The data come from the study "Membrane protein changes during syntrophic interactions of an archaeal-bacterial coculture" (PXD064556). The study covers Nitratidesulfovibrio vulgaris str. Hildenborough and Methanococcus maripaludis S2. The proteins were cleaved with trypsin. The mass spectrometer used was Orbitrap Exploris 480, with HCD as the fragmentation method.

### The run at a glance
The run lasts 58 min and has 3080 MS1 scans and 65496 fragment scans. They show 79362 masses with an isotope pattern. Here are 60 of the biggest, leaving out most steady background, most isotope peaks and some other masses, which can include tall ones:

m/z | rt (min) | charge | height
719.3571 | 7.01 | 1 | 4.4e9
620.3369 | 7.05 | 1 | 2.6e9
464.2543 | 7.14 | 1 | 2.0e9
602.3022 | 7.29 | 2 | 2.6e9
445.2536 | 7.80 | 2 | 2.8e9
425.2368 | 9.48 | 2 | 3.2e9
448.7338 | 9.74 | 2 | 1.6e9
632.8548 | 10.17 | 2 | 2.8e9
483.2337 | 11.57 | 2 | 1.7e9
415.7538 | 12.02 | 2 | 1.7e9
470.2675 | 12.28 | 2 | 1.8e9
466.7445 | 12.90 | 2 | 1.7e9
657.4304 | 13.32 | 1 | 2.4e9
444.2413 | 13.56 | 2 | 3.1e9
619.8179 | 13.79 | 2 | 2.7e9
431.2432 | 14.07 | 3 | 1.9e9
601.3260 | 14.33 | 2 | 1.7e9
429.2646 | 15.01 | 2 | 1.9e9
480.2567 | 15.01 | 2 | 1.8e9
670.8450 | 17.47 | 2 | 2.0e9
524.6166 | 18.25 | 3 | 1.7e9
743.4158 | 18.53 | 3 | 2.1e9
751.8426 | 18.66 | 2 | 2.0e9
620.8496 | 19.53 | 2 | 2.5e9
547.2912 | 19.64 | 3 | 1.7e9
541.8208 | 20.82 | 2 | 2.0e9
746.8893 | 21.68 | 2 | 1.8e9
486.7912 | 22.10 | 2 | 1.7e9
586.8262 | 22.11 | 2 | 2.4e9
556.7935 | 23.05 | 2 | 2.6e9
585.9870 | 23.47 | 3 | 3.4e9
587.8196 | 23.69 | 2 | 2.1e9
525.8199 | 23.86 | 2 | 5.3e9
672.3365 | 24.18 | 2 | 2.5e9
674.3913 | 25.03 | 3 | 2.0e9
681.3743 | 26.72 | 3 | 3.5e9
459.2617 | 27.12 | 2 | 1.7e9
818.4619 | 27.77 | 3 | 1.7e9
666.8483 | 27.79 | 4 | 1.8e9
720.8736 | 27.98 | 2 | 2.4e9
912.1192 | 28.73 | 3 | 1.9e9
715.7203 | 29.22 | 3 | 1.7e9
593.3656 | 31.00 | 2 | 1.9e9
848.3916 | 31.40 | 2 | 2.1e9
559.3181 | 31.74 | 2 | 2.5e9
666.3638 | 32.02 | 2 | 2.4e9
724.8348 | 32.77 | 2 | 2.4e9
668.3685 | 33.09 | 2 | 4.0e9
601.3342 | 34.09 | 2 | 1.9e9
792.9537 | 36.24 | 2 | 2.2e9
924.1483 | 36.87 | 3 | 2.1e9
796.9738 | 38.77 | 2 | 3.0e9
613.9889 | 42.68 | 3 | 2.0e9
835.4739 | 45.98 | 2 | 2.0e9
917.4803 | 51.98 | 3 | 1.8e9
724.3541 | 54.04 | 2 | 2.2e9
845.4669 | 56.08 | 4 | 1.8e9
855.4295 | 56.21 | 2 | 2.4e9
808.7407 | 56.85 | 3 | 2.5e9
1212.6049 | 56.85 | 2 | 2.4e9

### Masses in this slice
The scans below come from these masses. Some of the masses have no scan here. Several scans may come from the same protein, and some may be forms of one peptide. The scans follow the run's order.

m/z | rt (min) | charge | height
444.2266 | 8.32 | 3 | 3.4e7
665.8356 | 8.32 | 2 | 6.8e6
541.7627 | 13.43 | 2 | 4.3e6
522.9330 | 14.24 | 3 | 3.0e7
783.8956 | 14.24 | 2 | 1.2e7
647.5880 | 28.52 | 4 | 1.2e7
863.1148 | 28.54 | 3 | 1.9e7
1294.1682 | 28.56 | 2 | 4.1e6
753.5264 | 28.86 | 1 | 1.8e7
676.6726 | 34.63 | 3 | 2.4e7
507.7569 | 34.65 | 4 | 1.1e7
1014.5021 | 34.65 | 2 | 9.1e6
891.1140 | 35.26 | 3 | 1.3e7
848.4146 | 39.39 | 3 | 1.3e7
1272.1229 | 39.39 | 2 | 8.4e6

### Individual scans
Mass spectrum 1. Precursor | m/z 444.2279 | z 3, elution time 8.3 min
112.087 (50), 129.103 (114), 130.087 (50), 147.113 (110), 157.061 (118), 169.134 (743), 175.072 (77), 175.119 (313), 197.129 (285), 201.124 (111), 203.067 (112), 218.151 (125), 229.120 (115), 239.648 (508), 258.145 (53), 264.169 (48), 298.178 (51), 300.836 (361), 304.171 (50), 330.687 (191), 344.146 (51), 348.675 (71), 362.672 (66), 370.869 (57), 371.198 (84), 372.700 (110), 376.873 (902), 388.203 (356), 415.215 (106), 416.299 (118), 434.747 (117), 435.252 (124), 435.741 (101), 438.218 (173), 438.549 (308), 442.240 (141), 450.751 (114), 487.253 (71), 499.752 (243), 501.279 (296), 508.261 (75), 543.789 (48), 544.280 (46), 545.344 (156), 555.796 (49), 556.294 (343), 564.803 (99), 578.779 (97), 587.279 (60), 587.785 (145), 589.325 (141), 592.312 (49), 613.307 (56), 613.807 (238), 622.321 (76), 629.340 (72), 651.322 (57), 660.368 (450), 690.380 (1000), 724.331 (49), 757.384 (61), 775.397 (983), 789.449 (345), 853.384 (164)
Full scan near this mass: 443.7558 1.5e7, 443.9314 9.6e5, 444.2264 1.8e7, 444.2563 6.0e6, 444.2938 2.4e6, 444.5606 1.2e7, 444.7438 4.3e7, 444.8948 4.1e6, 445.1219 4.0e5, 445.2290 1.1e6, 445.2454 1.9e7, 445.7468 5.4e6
Leading candidate: SDIDRHEFRR 0.99
Fragment ions: [(376.873, "y8^3"), (239.648, "y3^2"), (556.294, "y8-NH3^2"), (175.119, "y1"), (438.549, "prec-NH3^3"), (499.752, "y7-NH3^2"), (613.807, "y9-NH3^2"), (438.218, "prec-H2O^3"), (853.384, "b7"), (442.240, "y6-NH3^2"), (589.325, "y4-H2O"), (450.751, "y6^2"), (203.067, "b2"), (372.700, "y5^2"), (415.215, "y9^3"), (564.803, "y8^2"), (578.779, "b9^2"), (175.072, "a2"), (622.321, "y9^2"), (508.261, "y7^2"), (362.672, "b6^2"), (587.279, "b5"), (613.307, "y9-H2O^2"), (344.146, "int(DID)"), (304.171, "y4^2"), (112.087, "imm(R-NH3)"), (555.796, "y8-H2O^2"), (724.331, "b6")]

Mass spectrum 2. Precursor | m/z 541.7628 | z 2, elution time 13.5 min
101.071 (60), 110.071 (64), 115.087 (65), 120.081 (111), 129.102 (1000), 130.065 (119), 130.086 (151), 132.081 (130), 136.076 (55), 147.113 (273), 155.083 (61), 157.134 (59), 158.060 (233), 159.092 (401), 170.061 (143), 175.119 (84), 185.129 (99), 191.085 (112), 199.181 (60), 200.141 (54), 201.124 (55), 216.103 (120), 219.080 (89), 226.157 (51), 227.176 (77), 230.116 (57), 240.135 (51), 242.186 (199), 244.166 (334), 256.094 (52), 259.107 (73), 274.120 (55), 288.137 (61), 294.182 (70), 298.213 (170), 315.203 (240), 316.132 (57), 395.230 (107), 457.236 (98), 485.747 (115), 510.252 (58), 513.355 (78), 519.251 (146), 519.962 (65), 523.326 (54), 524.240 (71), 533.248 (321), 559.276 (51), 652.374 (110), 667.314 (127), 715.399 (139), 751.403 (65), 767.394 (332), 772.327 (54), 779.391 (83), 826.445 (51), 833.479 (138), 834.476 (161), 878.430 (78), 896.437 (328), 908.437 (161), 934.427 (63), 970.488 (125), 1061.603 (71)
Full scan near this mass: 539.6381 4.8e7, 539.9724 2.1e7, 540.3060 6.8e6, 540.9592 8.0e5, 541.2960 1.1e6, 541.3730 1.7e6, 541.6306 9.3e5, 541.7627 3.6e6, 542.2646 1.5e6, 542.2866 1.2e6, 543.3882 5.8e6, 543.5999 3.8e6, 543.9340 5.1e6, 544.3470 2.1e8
Leading candidate: WEDEKTFK 0.99
Fragment ions: [(129.102, "y1-H2O"), (159.092, "imm(W)"), (767.394, "y6"), (896.437, "y7"), (533.248, "prec-NH3^2"), (147.113, "y1"), (130.086, "y1-NH3"), (120.081, "imm(F)"), (652.374, "y5"), (395.230, "y3"), (878.430, "y7-H2O"), (294.182, "y2"), (288.137, "a2"), (316.132, "b2"), (523.326, "y4"), (772.327, "b6-NH3")]

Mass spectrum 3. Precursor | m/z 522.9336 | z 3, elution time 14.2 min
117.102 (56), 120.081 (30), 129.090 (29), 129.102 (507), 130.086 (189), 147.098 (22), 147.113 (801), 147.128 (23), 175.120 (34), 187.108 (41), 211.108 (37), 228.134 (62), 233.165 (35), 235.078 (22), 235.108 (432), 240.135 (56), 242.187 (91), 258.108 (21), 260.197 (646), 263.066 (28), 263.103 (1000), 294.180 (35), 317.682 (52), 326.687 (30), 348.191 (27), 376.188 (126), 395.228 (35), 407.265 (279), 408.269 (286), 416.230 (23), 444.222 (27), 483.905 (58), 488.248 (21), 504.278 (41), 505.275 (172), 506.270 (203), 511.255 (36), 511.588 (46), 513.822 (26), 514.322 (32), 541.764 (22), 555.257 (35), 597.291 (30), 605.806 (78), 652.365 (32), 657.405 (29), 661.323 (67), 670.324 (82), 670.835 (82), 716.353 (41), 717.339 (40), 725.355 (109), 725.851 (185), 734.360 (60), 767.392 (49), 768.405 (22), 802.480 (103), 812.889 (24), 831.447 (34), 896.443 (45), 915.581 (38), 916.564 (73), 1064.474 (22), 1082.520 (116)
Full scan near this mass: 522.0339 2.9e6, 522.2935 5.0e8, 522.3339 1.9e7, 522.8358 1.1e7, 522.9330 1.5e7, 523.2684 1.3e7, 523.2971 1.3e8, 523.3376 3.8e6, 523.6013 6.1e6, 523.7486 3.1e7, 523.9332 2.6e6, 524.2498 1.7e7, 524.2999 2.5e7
Compared with scan 2, the neutral mass is about 484.27 Da heavier. Shared peaks include that scan's y1, y2, y3, y5, y6 and y7.
Leading candidate: VQEKWEDEKTFK 0.99
Fragment ions: [(147.113, "y1"), (129.102, "y1-H2O"), (130.086, "y1-NH3"), (725.851, "y11-NH3^2"), (1082.520, "y8"), (725.355, "y11-H2O^2"), (670.324, "y10^2"), (605.806, "y9^2"), (661.323, "y10-H2O^2"), (228.134, "b2"), (734.360, "y11^2"), (317.682, "y5-H2O^2"), (767.392, "y6"), (896.443, "y7"), (211.108, "b2-NH3"), (395.228, "y3"), (294.180, "y2"), (652.365, "y5"), (597.291, "y9-NH3^2"), (120.081, "imm(F)"), (326.687, "y5^2"), (444.222, "int(EKW)"), (541.764, "y8^2")]

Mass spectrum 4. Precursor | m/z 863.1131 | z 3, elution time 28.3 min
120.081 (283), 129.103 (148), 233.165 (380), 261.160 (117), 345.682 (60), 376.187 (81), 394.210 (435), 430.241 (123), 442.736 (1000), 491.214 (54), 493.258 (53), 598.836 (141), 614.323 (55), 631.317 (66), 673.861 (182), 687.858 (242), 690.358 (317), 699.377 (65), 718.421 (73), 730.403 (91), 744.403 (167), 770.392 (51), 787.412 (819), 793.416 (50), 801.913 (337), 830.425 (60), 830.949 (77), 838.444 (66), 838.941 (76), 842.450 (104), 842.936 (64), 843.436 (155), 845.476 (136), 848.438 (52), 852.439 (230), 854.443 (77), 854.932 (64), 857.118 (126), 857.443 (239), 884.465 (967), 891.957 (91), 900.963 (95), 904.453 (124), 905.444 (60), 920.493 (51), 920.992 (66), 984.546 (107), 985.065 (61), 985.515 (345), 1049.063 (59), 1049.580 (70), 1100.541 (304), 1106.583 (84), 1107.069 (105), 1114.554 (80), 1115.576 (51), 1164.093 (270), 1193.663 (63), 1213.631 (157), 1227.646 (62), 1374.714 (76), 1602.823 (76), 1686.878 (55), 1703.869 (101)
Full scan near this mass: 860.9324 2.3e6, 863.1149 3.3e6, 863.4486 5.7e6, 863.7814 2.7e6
Leading candidate: FLDDEKRPPYIIDTPPPYPTGR 0.99
Fragment ions: [(442.736, "y8^2"), (884.465, "y8"), (787.412, "y7"), (394.210, "y7^2"), (233.165, "a2"), (985.515, "y9"), (801.913, "b13^2"), (690.358, "y6"), (1100.541, "y10"), (120.081, "imm(F)"), (1164.093, "y20^2"), (687.858, "b11^2"), (857.443, "prec-NH3^3"), (852.439, "b14^2"), (744.403, "b12^2"), (1213.631, "y11"), (843.436, "b14-H2O^2"), (857.118, "prec-H2O^3"), (904.453, "b7"), (430.241, "y4"), (261.160, "b2"), (984.546, "y17^2"), (842.450, "y15^2"), (1703.869, "b14"), (900.963, "b15^2"), (891.957, "b15-H2O^2"), (1106.583, "y19^2"), (376.187, "b3"), (1374.714, "b11"), (1602.823, "b13"), (920.992, "y16^2 iso1"), (631.317, "b10^2"), (699.377, "int(PPYIID)"), (345.682, "y6^2"), (1049.063, "y18^2"), (491.214, "b4"), (493.258, "y9^2"), (770.392, "y7-NH3"), (920.493, "y16^2")]

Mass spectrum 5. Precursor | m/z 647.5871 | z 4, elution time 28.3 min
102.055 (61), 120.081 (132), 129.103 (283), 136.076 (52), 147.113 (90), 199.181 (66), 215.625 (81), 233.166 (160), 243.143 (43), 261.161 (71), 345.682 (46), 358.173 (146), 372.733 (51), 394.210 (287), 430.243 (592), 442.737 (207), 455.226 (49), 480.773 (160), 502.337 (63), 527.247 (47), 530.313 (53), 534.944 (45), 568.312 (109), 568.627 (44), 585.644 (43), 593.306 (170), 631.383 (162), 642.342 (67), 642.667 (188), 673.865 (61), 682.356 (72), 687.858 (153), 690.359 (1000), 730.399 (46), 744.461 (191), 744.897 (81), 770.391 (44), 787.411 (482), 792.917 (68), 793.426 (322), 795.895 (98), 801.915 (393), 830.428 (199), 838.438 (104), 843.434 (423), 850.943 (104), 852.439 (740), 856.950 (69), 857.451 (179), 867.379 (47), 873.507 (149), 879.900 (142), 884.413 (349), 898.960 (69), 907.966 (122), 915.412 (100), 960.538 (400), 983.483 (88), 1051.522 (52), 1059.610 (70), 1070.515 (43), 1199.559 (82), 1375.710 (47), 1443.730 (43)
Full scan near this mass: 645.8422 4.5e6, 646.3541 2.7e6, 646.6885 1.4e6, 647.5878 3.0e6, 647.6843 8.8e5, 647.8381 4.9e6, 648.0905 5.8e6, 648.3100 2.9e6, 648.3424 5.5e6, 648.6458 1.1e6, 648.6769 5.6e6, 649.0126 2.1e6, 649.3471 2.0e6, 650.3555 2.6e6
Same neutral mass as scan 4, at another charge and at about the same time. Recurring here: that scan's b13^2, b14^2, y4, y6, y6^2, y7, y7^2 and y8^2.
Leading candidate: FLDDEKRPPYIIDTPPPYPTGR 0.90
Fragment ions: [(690.359, "y6"), (852.439, "b14^2"), (430.243, "y4"), (787.411, "y7"), (843.434, "b14-H2O^2"), (801.915, "b13^2"), (394.210, "y7^2"), (442.737, "y8^2"), (593.306, "y5"), (233.166, "a2"), (687.858, "b11^2"), (358.173, "b3-H2O"), (120.081, "imm(F)"), (215.625, "y4^2"), (261.161, "b2"), (792.917, "b13-H2O^2"), (102.055, "imm(E)"), (136.076, "imm(Y)"), (345.682, "y6^2"), (534.944, "b13^3"), (770.391, "y7-NH3"), (568.627, "b14^3")]
Probably co-isolated: KNDPLNSDVSEIENKLK (3+, m/z 648.34): y1 147.113, b4 455.226, y4 502.337, b5 568.312, y5 631.383, b6 682.356, y6 744.461, y7 873.507, b8 884.413, y8 960.538, b9 983.483, y9 1059.610, b10 1070.515, b11 1199.559, y12 1375.710

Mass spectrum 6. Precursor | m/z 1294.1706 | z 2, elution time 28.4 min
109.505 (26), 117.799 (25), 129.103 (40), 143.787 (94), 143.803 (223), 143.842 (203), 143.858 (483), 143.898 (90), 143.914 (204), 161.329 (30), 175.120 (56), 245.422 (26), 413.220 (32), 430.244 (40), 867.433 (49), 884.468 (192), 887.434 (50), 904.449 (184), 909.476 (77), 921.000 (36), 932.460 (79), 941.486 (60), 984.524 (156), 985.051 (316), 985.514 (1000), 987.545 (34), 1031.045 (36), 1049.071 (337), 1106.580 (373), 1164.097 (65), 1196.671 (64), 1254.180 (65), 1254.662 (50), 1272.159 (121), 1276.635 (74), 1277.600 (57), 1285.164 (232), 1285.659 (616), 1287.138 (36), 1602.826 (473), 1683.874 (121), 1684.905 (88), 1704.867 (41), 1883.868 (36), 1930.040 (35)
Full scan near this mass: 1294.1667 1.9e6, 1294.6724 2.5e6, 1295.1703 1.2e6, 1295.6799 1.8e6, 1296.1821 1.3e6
Same neutral mass as scan 4, at another charge and at about the same time. Shared peaks include that scan's b7, b13, y4, y8, y9, y18^2, y19^2 and y20^2.
Leading candidate: FLDDEKRPPYIIDTPPPYPTGR 0.90
Fragment ions: [(985.514, "y9"), (1285.659, "prec-NH3^2"), (1602.826, "b13"), (1106.580, "y19^2"), (1049.071, "y18^2"), (1285.164, "prec-H2O^2"), (884.468, "y8"), (904.449, "b7"), (1683.874, "y15"), (1164.097, "y20^2"), (175.120, "y1"), (887.434, "b7-NH3"), (867.433, "y8-NH3"), (430.244, "y4"), (413.220, "y4-NH3")]

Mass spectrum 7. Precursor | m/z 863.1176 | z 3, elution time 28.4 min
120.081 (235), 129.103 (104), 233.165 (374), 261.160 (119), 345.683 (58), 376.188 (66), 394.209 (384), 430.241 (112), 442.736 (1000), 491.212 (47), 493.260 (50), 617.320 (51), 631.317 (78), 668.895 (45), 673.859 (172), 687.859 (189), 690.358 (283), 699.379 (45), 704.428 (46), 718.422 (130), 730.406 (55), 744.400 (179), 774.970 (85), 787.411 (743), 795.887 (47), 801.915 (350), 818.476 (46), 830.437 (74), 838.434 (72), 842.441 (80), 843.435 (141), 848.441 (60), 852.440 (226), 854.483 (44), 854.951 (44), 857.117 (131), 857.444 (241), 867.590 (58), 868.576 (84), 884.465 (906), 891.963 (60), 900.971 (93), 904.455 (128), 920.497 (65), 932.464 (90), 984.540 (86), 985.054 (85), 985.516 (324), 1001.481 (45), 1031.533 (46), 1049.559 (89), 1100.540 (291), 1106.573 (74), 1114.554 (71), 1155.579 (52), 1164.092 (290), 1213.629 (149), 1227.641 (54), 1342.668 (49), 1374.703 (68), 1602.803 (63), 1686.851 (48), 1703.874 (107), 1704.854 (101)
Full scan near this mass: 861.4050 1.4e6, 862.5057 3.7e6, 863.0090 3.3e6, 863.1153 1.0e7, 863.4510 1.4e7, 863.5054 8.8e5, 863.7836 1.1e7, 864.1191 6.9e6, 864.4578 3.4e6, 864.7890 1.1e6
Same neutral mass as scan 6, in a different charge state and at about the same time. Recurring here: that scan's b7, y4, y8, y9, y19^2 and y20^2.
Leading candidate: FLDDEKRPPYIIDTPPPYPTGR 0.99
Fragment ions: [(442.736, "y8^2"), (884.465, "y8"), (787.411, "y7"), (394.209, "y7^2"), (233.165, "a2"), (801.915, "b13^2"), (985.516, "y9"), (1100.540, "y10"), (1164.092, "y20^2"), (690.358, "y6"), (857.444, "prec-NH3^3"), (120.081, "imm(F)"), (852.440, "b14^2"), (687.859, "b11^2"), (744.400, "b12^2"), (1213.629, "y11"), (843.435, "b14-H2O^2"), (857.117, "prec-H2O^3"), (904.455, "b7"), (261.160, "b2"), (430.241, "y4"), (1703.874, "b14"), (900.971, "b15^2"), (984.540, "y17^2"), (842.441, "y15^2"), (631.317, "b10^2"), (1106.573, "y19^2"), (1374.703, "b11"), (376.188, "b3"), (920.497, "y16^2"), (891.963, "b15-H2O^2"), (345.683, "y6^2"), (1155.579, "y20-NH3^2"), (493.260, "y9^2"), (1686.851, "b14-NH3"), (491.212, "b4")]

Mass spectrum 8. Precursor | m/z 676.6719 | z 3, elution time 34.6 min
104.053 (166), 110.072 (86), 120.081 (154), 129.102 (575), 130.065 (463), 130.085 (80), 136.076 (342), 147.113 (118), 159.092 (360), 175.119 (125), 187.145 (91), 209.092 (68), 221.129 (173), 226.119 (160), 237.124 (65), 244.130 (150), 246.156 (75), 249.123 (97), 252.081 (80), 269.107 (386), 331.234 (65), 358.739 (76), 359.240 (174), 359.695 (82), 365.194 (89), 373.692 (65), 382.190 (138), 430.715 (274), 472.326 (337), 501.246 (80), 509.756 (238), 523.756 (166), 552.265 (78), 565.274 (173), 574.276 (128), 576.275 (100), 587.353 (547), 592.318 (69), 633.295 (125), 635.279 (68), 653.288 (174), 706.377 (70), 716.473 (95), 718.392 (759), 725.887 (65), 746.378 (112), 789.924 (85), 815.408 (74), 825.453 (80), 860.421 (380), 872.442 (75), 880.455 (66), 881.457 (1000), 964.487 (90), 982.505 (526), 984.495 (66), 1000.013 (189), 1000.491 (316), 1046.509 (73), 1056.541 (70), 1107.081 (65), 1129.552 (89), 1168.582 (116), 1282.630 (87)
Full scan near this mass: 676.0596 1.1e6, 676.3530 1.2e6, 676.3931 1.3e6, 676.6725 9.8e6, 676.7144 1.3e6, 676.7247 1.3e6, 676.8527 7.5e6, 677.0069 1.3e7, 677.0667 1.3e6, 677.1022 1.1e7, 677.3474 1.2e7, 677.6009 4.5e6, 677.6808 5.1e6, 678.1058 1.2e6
Leading candidate: MHLGHGLNWTYMDIIAR 0.99
Fragment ions: [(881.457, "y7"), (718.392, "y6"), (587.353, "y5"), (982.505, "y8"), (269.107, "b2"), (860.421, "b8"), (159.092, "imm(W)"), (136.076, "imm(Y)"), (472.326, "y4"), (430.715, "b8^2"), (359.240, "y3"), (565.274, "b10-H2O^2"), (523.756, "b9^2"), (104.053, "imm(M)"), (382.190, "b3"), (574.276, "b10^2"), (633.295, "b6"), (175.119, "y1"), (1168.582, "y9"), (746.378, "b7"), (576.275, "b5"), (964.487, "y8-H2O"), (365.194, "int(LGHG)"), (1282.630, "y10"), (110.072, "imm(H)"), (246.156, "y2"), (1046.509, "b9"), (880.455, "y15^2"), (373.692, "b7^2")]

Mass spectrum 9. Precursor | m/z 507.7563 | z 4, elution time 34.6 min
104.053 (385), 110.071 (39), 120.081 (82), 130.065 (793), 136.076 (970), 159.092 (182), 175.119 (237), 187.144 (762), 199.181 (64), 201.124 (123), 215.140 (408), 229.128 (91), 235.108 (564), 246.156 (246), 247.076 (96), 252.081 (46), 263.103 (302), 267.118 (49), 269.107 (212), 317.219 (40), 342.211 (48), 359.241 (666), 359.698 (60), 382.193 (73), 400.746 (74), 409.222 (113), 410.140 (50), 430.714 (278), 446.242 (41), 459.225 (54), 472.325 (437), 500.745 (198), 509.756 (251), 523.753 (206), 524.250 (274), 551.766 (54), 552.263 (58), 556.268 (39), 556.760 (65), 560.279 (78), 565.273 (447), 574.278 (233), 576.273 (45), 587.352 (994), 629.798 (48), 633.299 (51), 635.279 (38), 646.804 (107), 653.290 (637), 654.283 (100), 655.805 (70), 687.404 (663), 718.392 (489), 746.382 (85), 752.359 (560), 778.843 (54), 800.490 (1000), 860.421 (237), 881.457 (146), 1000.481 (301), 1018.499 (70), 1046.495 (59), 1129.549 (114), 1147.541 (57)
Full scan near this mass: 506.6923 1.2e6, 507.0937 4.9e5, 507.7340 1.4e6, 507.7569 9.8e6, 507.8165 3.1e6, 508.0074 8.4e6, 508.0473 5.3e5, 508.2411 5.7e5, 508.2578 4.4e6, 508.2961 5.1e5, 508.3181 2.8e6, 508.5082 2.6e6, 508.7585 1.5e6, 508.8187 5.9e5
The same neutral mass as scan 8, in a different charge state and at about the same time. Shared peaks include that scan's b10^2, y1, y2, y3, y4, y5, y6 and y7.
Leading candidate: MHLGHGLNWTYMDIIAR 0.99
Fragment ions: [(587.352, "y5"), (136.076, "imm(Y)"), (359.241, "y3"), (718.392, "y6"), (565.273, "b10-H2O^2"), (472.325, "y4"), (104.053, "imm(M)"), (430.714, "b8^2"), (246.156, "y2"), (175.119, "y1"), (860.421, "b8"), (574.278, "b10^2"), (269.107, "b2"), (523.753, "b9^2"), (159.092, "imm(W)"), (881.457, "y7"), (646.804, "b11-H2O^2"), (247.076, "int(MD)"), (229.128, "y2-NH3"), (746.382, "b7"), (382.193, "b3"), (655.805, "b11^2"), (1018.499, "a9"), (359.698, "y6^2"), (1046.495, "b9"), (1147.541, "b10"), (778.843, "b13^2"), (633.299, "b6"), (410.140, "int(YMD)"), (342.211, "y3-NH3"), (576.273, "b5"), (110.071, "imm(H)")]

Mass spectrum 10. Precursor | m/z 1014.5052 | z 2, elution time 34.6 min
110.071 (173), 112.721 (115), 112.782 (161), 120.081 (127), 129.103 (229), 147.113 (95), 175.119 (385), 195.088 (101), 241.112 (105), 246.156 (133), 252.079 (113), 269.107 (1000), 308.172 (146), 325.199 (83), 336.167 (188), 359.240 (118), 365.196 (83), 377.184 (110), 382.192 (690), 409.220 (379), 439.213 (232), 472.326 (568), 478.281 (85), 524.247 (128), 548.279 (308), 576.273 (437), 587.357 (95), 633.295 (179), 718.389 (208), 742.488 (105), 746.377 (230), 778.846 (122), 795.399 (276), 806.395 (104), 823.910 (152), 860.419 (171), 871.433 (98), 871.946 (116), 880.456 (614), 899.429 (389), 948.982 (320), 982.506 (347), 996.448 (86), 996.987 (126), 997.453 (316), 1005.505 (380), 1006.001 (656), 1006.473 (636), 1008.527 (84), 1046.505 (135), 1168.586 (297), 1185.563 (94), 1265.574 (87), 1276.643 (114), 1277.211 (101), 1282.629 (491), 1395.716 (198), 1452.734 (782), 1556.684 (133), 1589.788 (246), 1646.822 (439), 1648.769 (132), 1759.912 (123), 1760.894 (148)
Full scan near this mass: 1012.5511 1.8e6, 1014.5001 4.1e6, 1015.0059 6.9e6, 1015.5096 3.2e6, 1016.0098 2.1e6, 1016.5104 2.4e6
The same neutral mass as scan 9, in a different charge state and at about the same time. The peaks in common include scan 9's b9, b13^2, y1, y2, y3, y4, y5 and y6.
Leading candidate: MHLGHGLNWTYMDIIAR 0.99
Fragment ions: [(269.107, "b2"), (1452.734, "y12"), (382.192, "b3"), (1006.001, "prec-H2O^2 iso1"), (880.456, "y15^2"), (472.326, "y4"), (1282.629, "y10"), (1646.822, "y14"), (576.273, "b5"), (175.119, "y1"), (1005.505, "prec-H2O^2"), (982.506, "y8"), (948.982, "y16^2"), (548.279, "a5"), (1168.586, "y9"), (795.399, "y13^2"), (1589.788, "y13"), (439.213, "b4"), (746.377, "b7"), (718.389, "y6"), (1395.716, "y11"), (633.295, "b6"), (110.071, "imm(H)"), (860.419, "b8"), (823.910, "y14^2"), (308.172, "int(HLG)"), (1046.505, "b9"), (246.156, "y2"), (1556.684, "b13"), (1759.912, "y15"), (778.846, "b13^2"), (359.240, "y3"), (871.946, "y15-NH3^2"), (241.112, "a2"), (195.088, "int(GH)"), (587.357, "y5"), (365.196, "int(LGHG)")]

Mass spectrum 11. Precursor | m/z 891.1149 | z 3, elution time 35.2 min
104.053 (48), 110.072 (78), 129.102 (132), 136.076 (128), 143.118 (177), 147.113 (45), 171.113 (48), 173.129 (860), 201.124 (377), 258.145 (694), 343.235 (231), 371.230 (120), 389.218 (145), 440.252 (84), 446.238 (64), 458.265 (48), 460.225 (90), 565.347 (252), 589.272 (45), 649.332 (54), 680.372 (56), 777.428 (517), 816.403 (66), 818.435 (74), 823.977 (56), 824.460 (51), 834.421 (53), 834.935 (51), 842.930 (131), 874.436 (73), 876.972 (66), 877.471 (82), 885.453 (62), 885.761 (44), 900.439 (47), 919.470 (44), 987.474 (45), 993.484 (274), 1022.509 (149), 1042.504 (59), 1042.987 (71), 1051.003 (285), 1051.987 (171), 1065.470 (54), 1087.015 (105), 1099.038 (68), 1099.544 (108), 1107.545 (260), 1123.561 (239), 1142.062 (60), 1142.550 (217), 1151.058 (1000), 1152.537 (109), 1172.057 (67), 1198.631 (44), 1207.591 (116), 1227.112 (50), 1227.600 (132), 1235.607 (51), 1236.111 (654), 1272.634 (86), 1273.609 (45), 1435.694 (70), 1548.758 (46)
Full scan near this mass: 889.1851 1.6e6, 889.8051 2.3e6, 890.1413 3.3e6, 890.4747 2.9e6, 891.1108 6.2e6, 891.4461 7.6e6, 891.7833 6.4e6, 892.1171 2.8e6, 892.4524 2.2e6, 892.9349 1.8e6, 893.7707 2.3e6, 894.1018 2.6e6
Leading candidate: SLGISIDWDREYITMNPDYVRK 0.99
Fragment ions: [(1151.058, "y18^2"), (173.129, "a2"), (258.145, "b3"), (1236.111, "y20^2"), (777.428, "y6"), (201.124, "b2"), (1051.003, "y16^2"), (993.484, "y15^2"), (1107.545, "y17^2"), (565.347, "y4"), (1123.561, "y9"), (343.235, "a4"), (1142.550, "y18-NH3^2"), (143.118, "int(LG-CO)"), (1022.509, "y8"), (389.218, "y6^2"), (129.102, "y1-H2O"), (1227.600, "y20-NH3^2"), (842.930, "y13^2"), (136.076, "imm(Y)"), (371.230, "b4"), (1207.591, "y19^2"), (1099.544, "y17-NH3^2 iso1"), (460.225, "int(ITMN)"), (1272.634, "b11"), (440.252, "b5-H2O"), (874.436, "y7-NH3"), (1435.694, "b12"), (1099.038, "y17-NH3^2"), (816.403, "b14-H2O^2"), (446.238, "y7^2"), (1142.062, "y18-H2O^2"), (680.372, "y5"), (834.421, "y13-NH3^2"), (1227.112, "y20-H2O^2"), (458.265, "b5"), (104.053, "imm(M)"), (171.113, "int(LG)"), (900.439, "y14^2"), (1548.758, "b13"), (147.113, "y1"), (987.474, "b9")]

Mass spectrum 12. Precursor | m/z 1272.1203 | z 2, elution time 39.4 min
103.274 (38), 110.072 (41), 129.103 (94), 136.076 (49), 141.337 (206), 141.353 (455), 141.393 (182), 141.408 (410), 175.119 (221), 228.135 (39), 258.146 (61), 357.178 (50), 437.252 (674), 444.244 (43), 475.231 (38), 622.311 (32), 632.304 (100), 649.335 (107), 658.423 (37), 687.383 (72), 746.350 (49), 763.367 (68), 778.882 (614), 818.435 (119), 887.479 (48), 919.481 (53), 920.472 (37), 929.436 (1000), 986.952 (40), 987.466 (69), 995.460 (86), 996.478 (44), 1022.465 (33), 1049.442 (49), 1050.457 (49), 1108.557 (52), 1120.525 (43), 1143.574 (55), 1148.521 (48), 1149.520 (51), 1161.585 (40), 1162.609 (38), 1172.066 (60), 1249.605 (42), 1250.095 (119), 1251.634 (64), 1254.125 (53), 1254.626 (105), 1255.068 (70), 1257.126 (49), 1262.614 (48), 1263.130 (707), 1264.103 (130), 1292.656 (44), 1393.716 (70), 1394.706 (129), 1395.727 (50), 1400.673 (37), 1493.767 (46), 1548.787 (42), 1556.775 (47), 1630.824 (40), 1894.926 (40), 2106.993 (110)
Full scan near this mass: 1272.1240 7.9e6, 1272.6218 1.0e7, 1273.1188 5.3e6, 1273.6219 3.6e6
Compared with scan 11, the neutral mass is about 128.10 Da lighter. The peaks in common include that scan's b3, b9 and b13. Shifted by that mass, divided by the ion's charge: scan 11's y4 to 437.252 (y3 here), y6 to 649.335 (y5 here), y9 to 995.460 (y8 here), y13^2 to 778.882 (y12^2 here), y15^2 to 929.436 (y14^2 here).
Leading candidate: SLGISIDWDREYITMNPDYVR 0.99
Fragment ions: [(929.436, "y14^2"), (1263.130, "prec-H2O^2"), (437.252, "y3"), (778.882, "y12^2"), (175.119, "y1"), (2106.993, "b18"), (649.335, "y5"), (1254.626, "b11-H2O"), (632.304, "y5-NH3"), (995.460, "y8"), (987.466, "b9"), (763.367, "y6"), (258.146, "b3"), (1172.066, "y19^2"), (1143.574, "b10"), (1108.557, "y9"), (136.076, "imm(Y)"), (746.350, "y6-NH3"), (1556.775, "y12"), (996.478, "b17^2"), (1548.787, "b13"), (986.952, "y15^2"), (1894.926, "b16"), (1400.673, "y11")]

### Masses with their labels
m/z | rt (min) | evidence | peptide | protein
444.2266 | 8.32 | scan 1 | SDIDRHEFRR | valS
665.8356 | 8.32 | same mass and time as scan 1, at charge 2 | SDIDRHEFRR | valS
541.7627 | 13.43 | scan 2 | WEDEKTFK | valS
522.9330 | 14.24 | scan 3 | VQEKWEDEKTFK | valS
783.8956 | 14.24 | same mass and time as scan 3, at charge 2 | VQEKWEDEKTFK | valS
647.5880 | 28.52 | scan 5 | FLDDEKRPPYIIDTPPPYPTGR | valS
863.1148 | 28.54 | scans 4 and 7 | FLDDEKRPPYIIDTPPPYPTGR | valS
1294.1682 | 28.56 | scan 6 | FLDDEKRPPYIIDTPPPYPTGR | valS
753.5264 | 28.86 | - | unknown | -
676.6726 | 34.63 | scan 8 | MHLGHGLNWTYMDIIAR | valS
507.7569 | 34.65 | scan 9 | MHLGHGLNWTYMDIIAR | valS
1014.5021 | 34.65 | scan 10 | MHLGHGLNWTYMDIIAR | valS
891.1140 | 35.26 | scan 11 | SLGISIDWDREYITMNPDYVRK | valS
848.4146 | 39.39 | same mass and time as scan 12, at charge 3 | SLGISIDWDREYITMNPDYVR | valS
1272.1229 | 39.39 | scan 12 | SLGISIDWDREYITMNPDYVR | valS

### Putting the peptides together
- Scans 1, 2, 3, 4, 5, 6, 7, 8, 9, 10, 11 and 12: 7 peptides of Valine--tRNA ligase (valS, Q6LZP0). These scans cover residues 15-65, 100-109 and 128-149 of its 886 residues.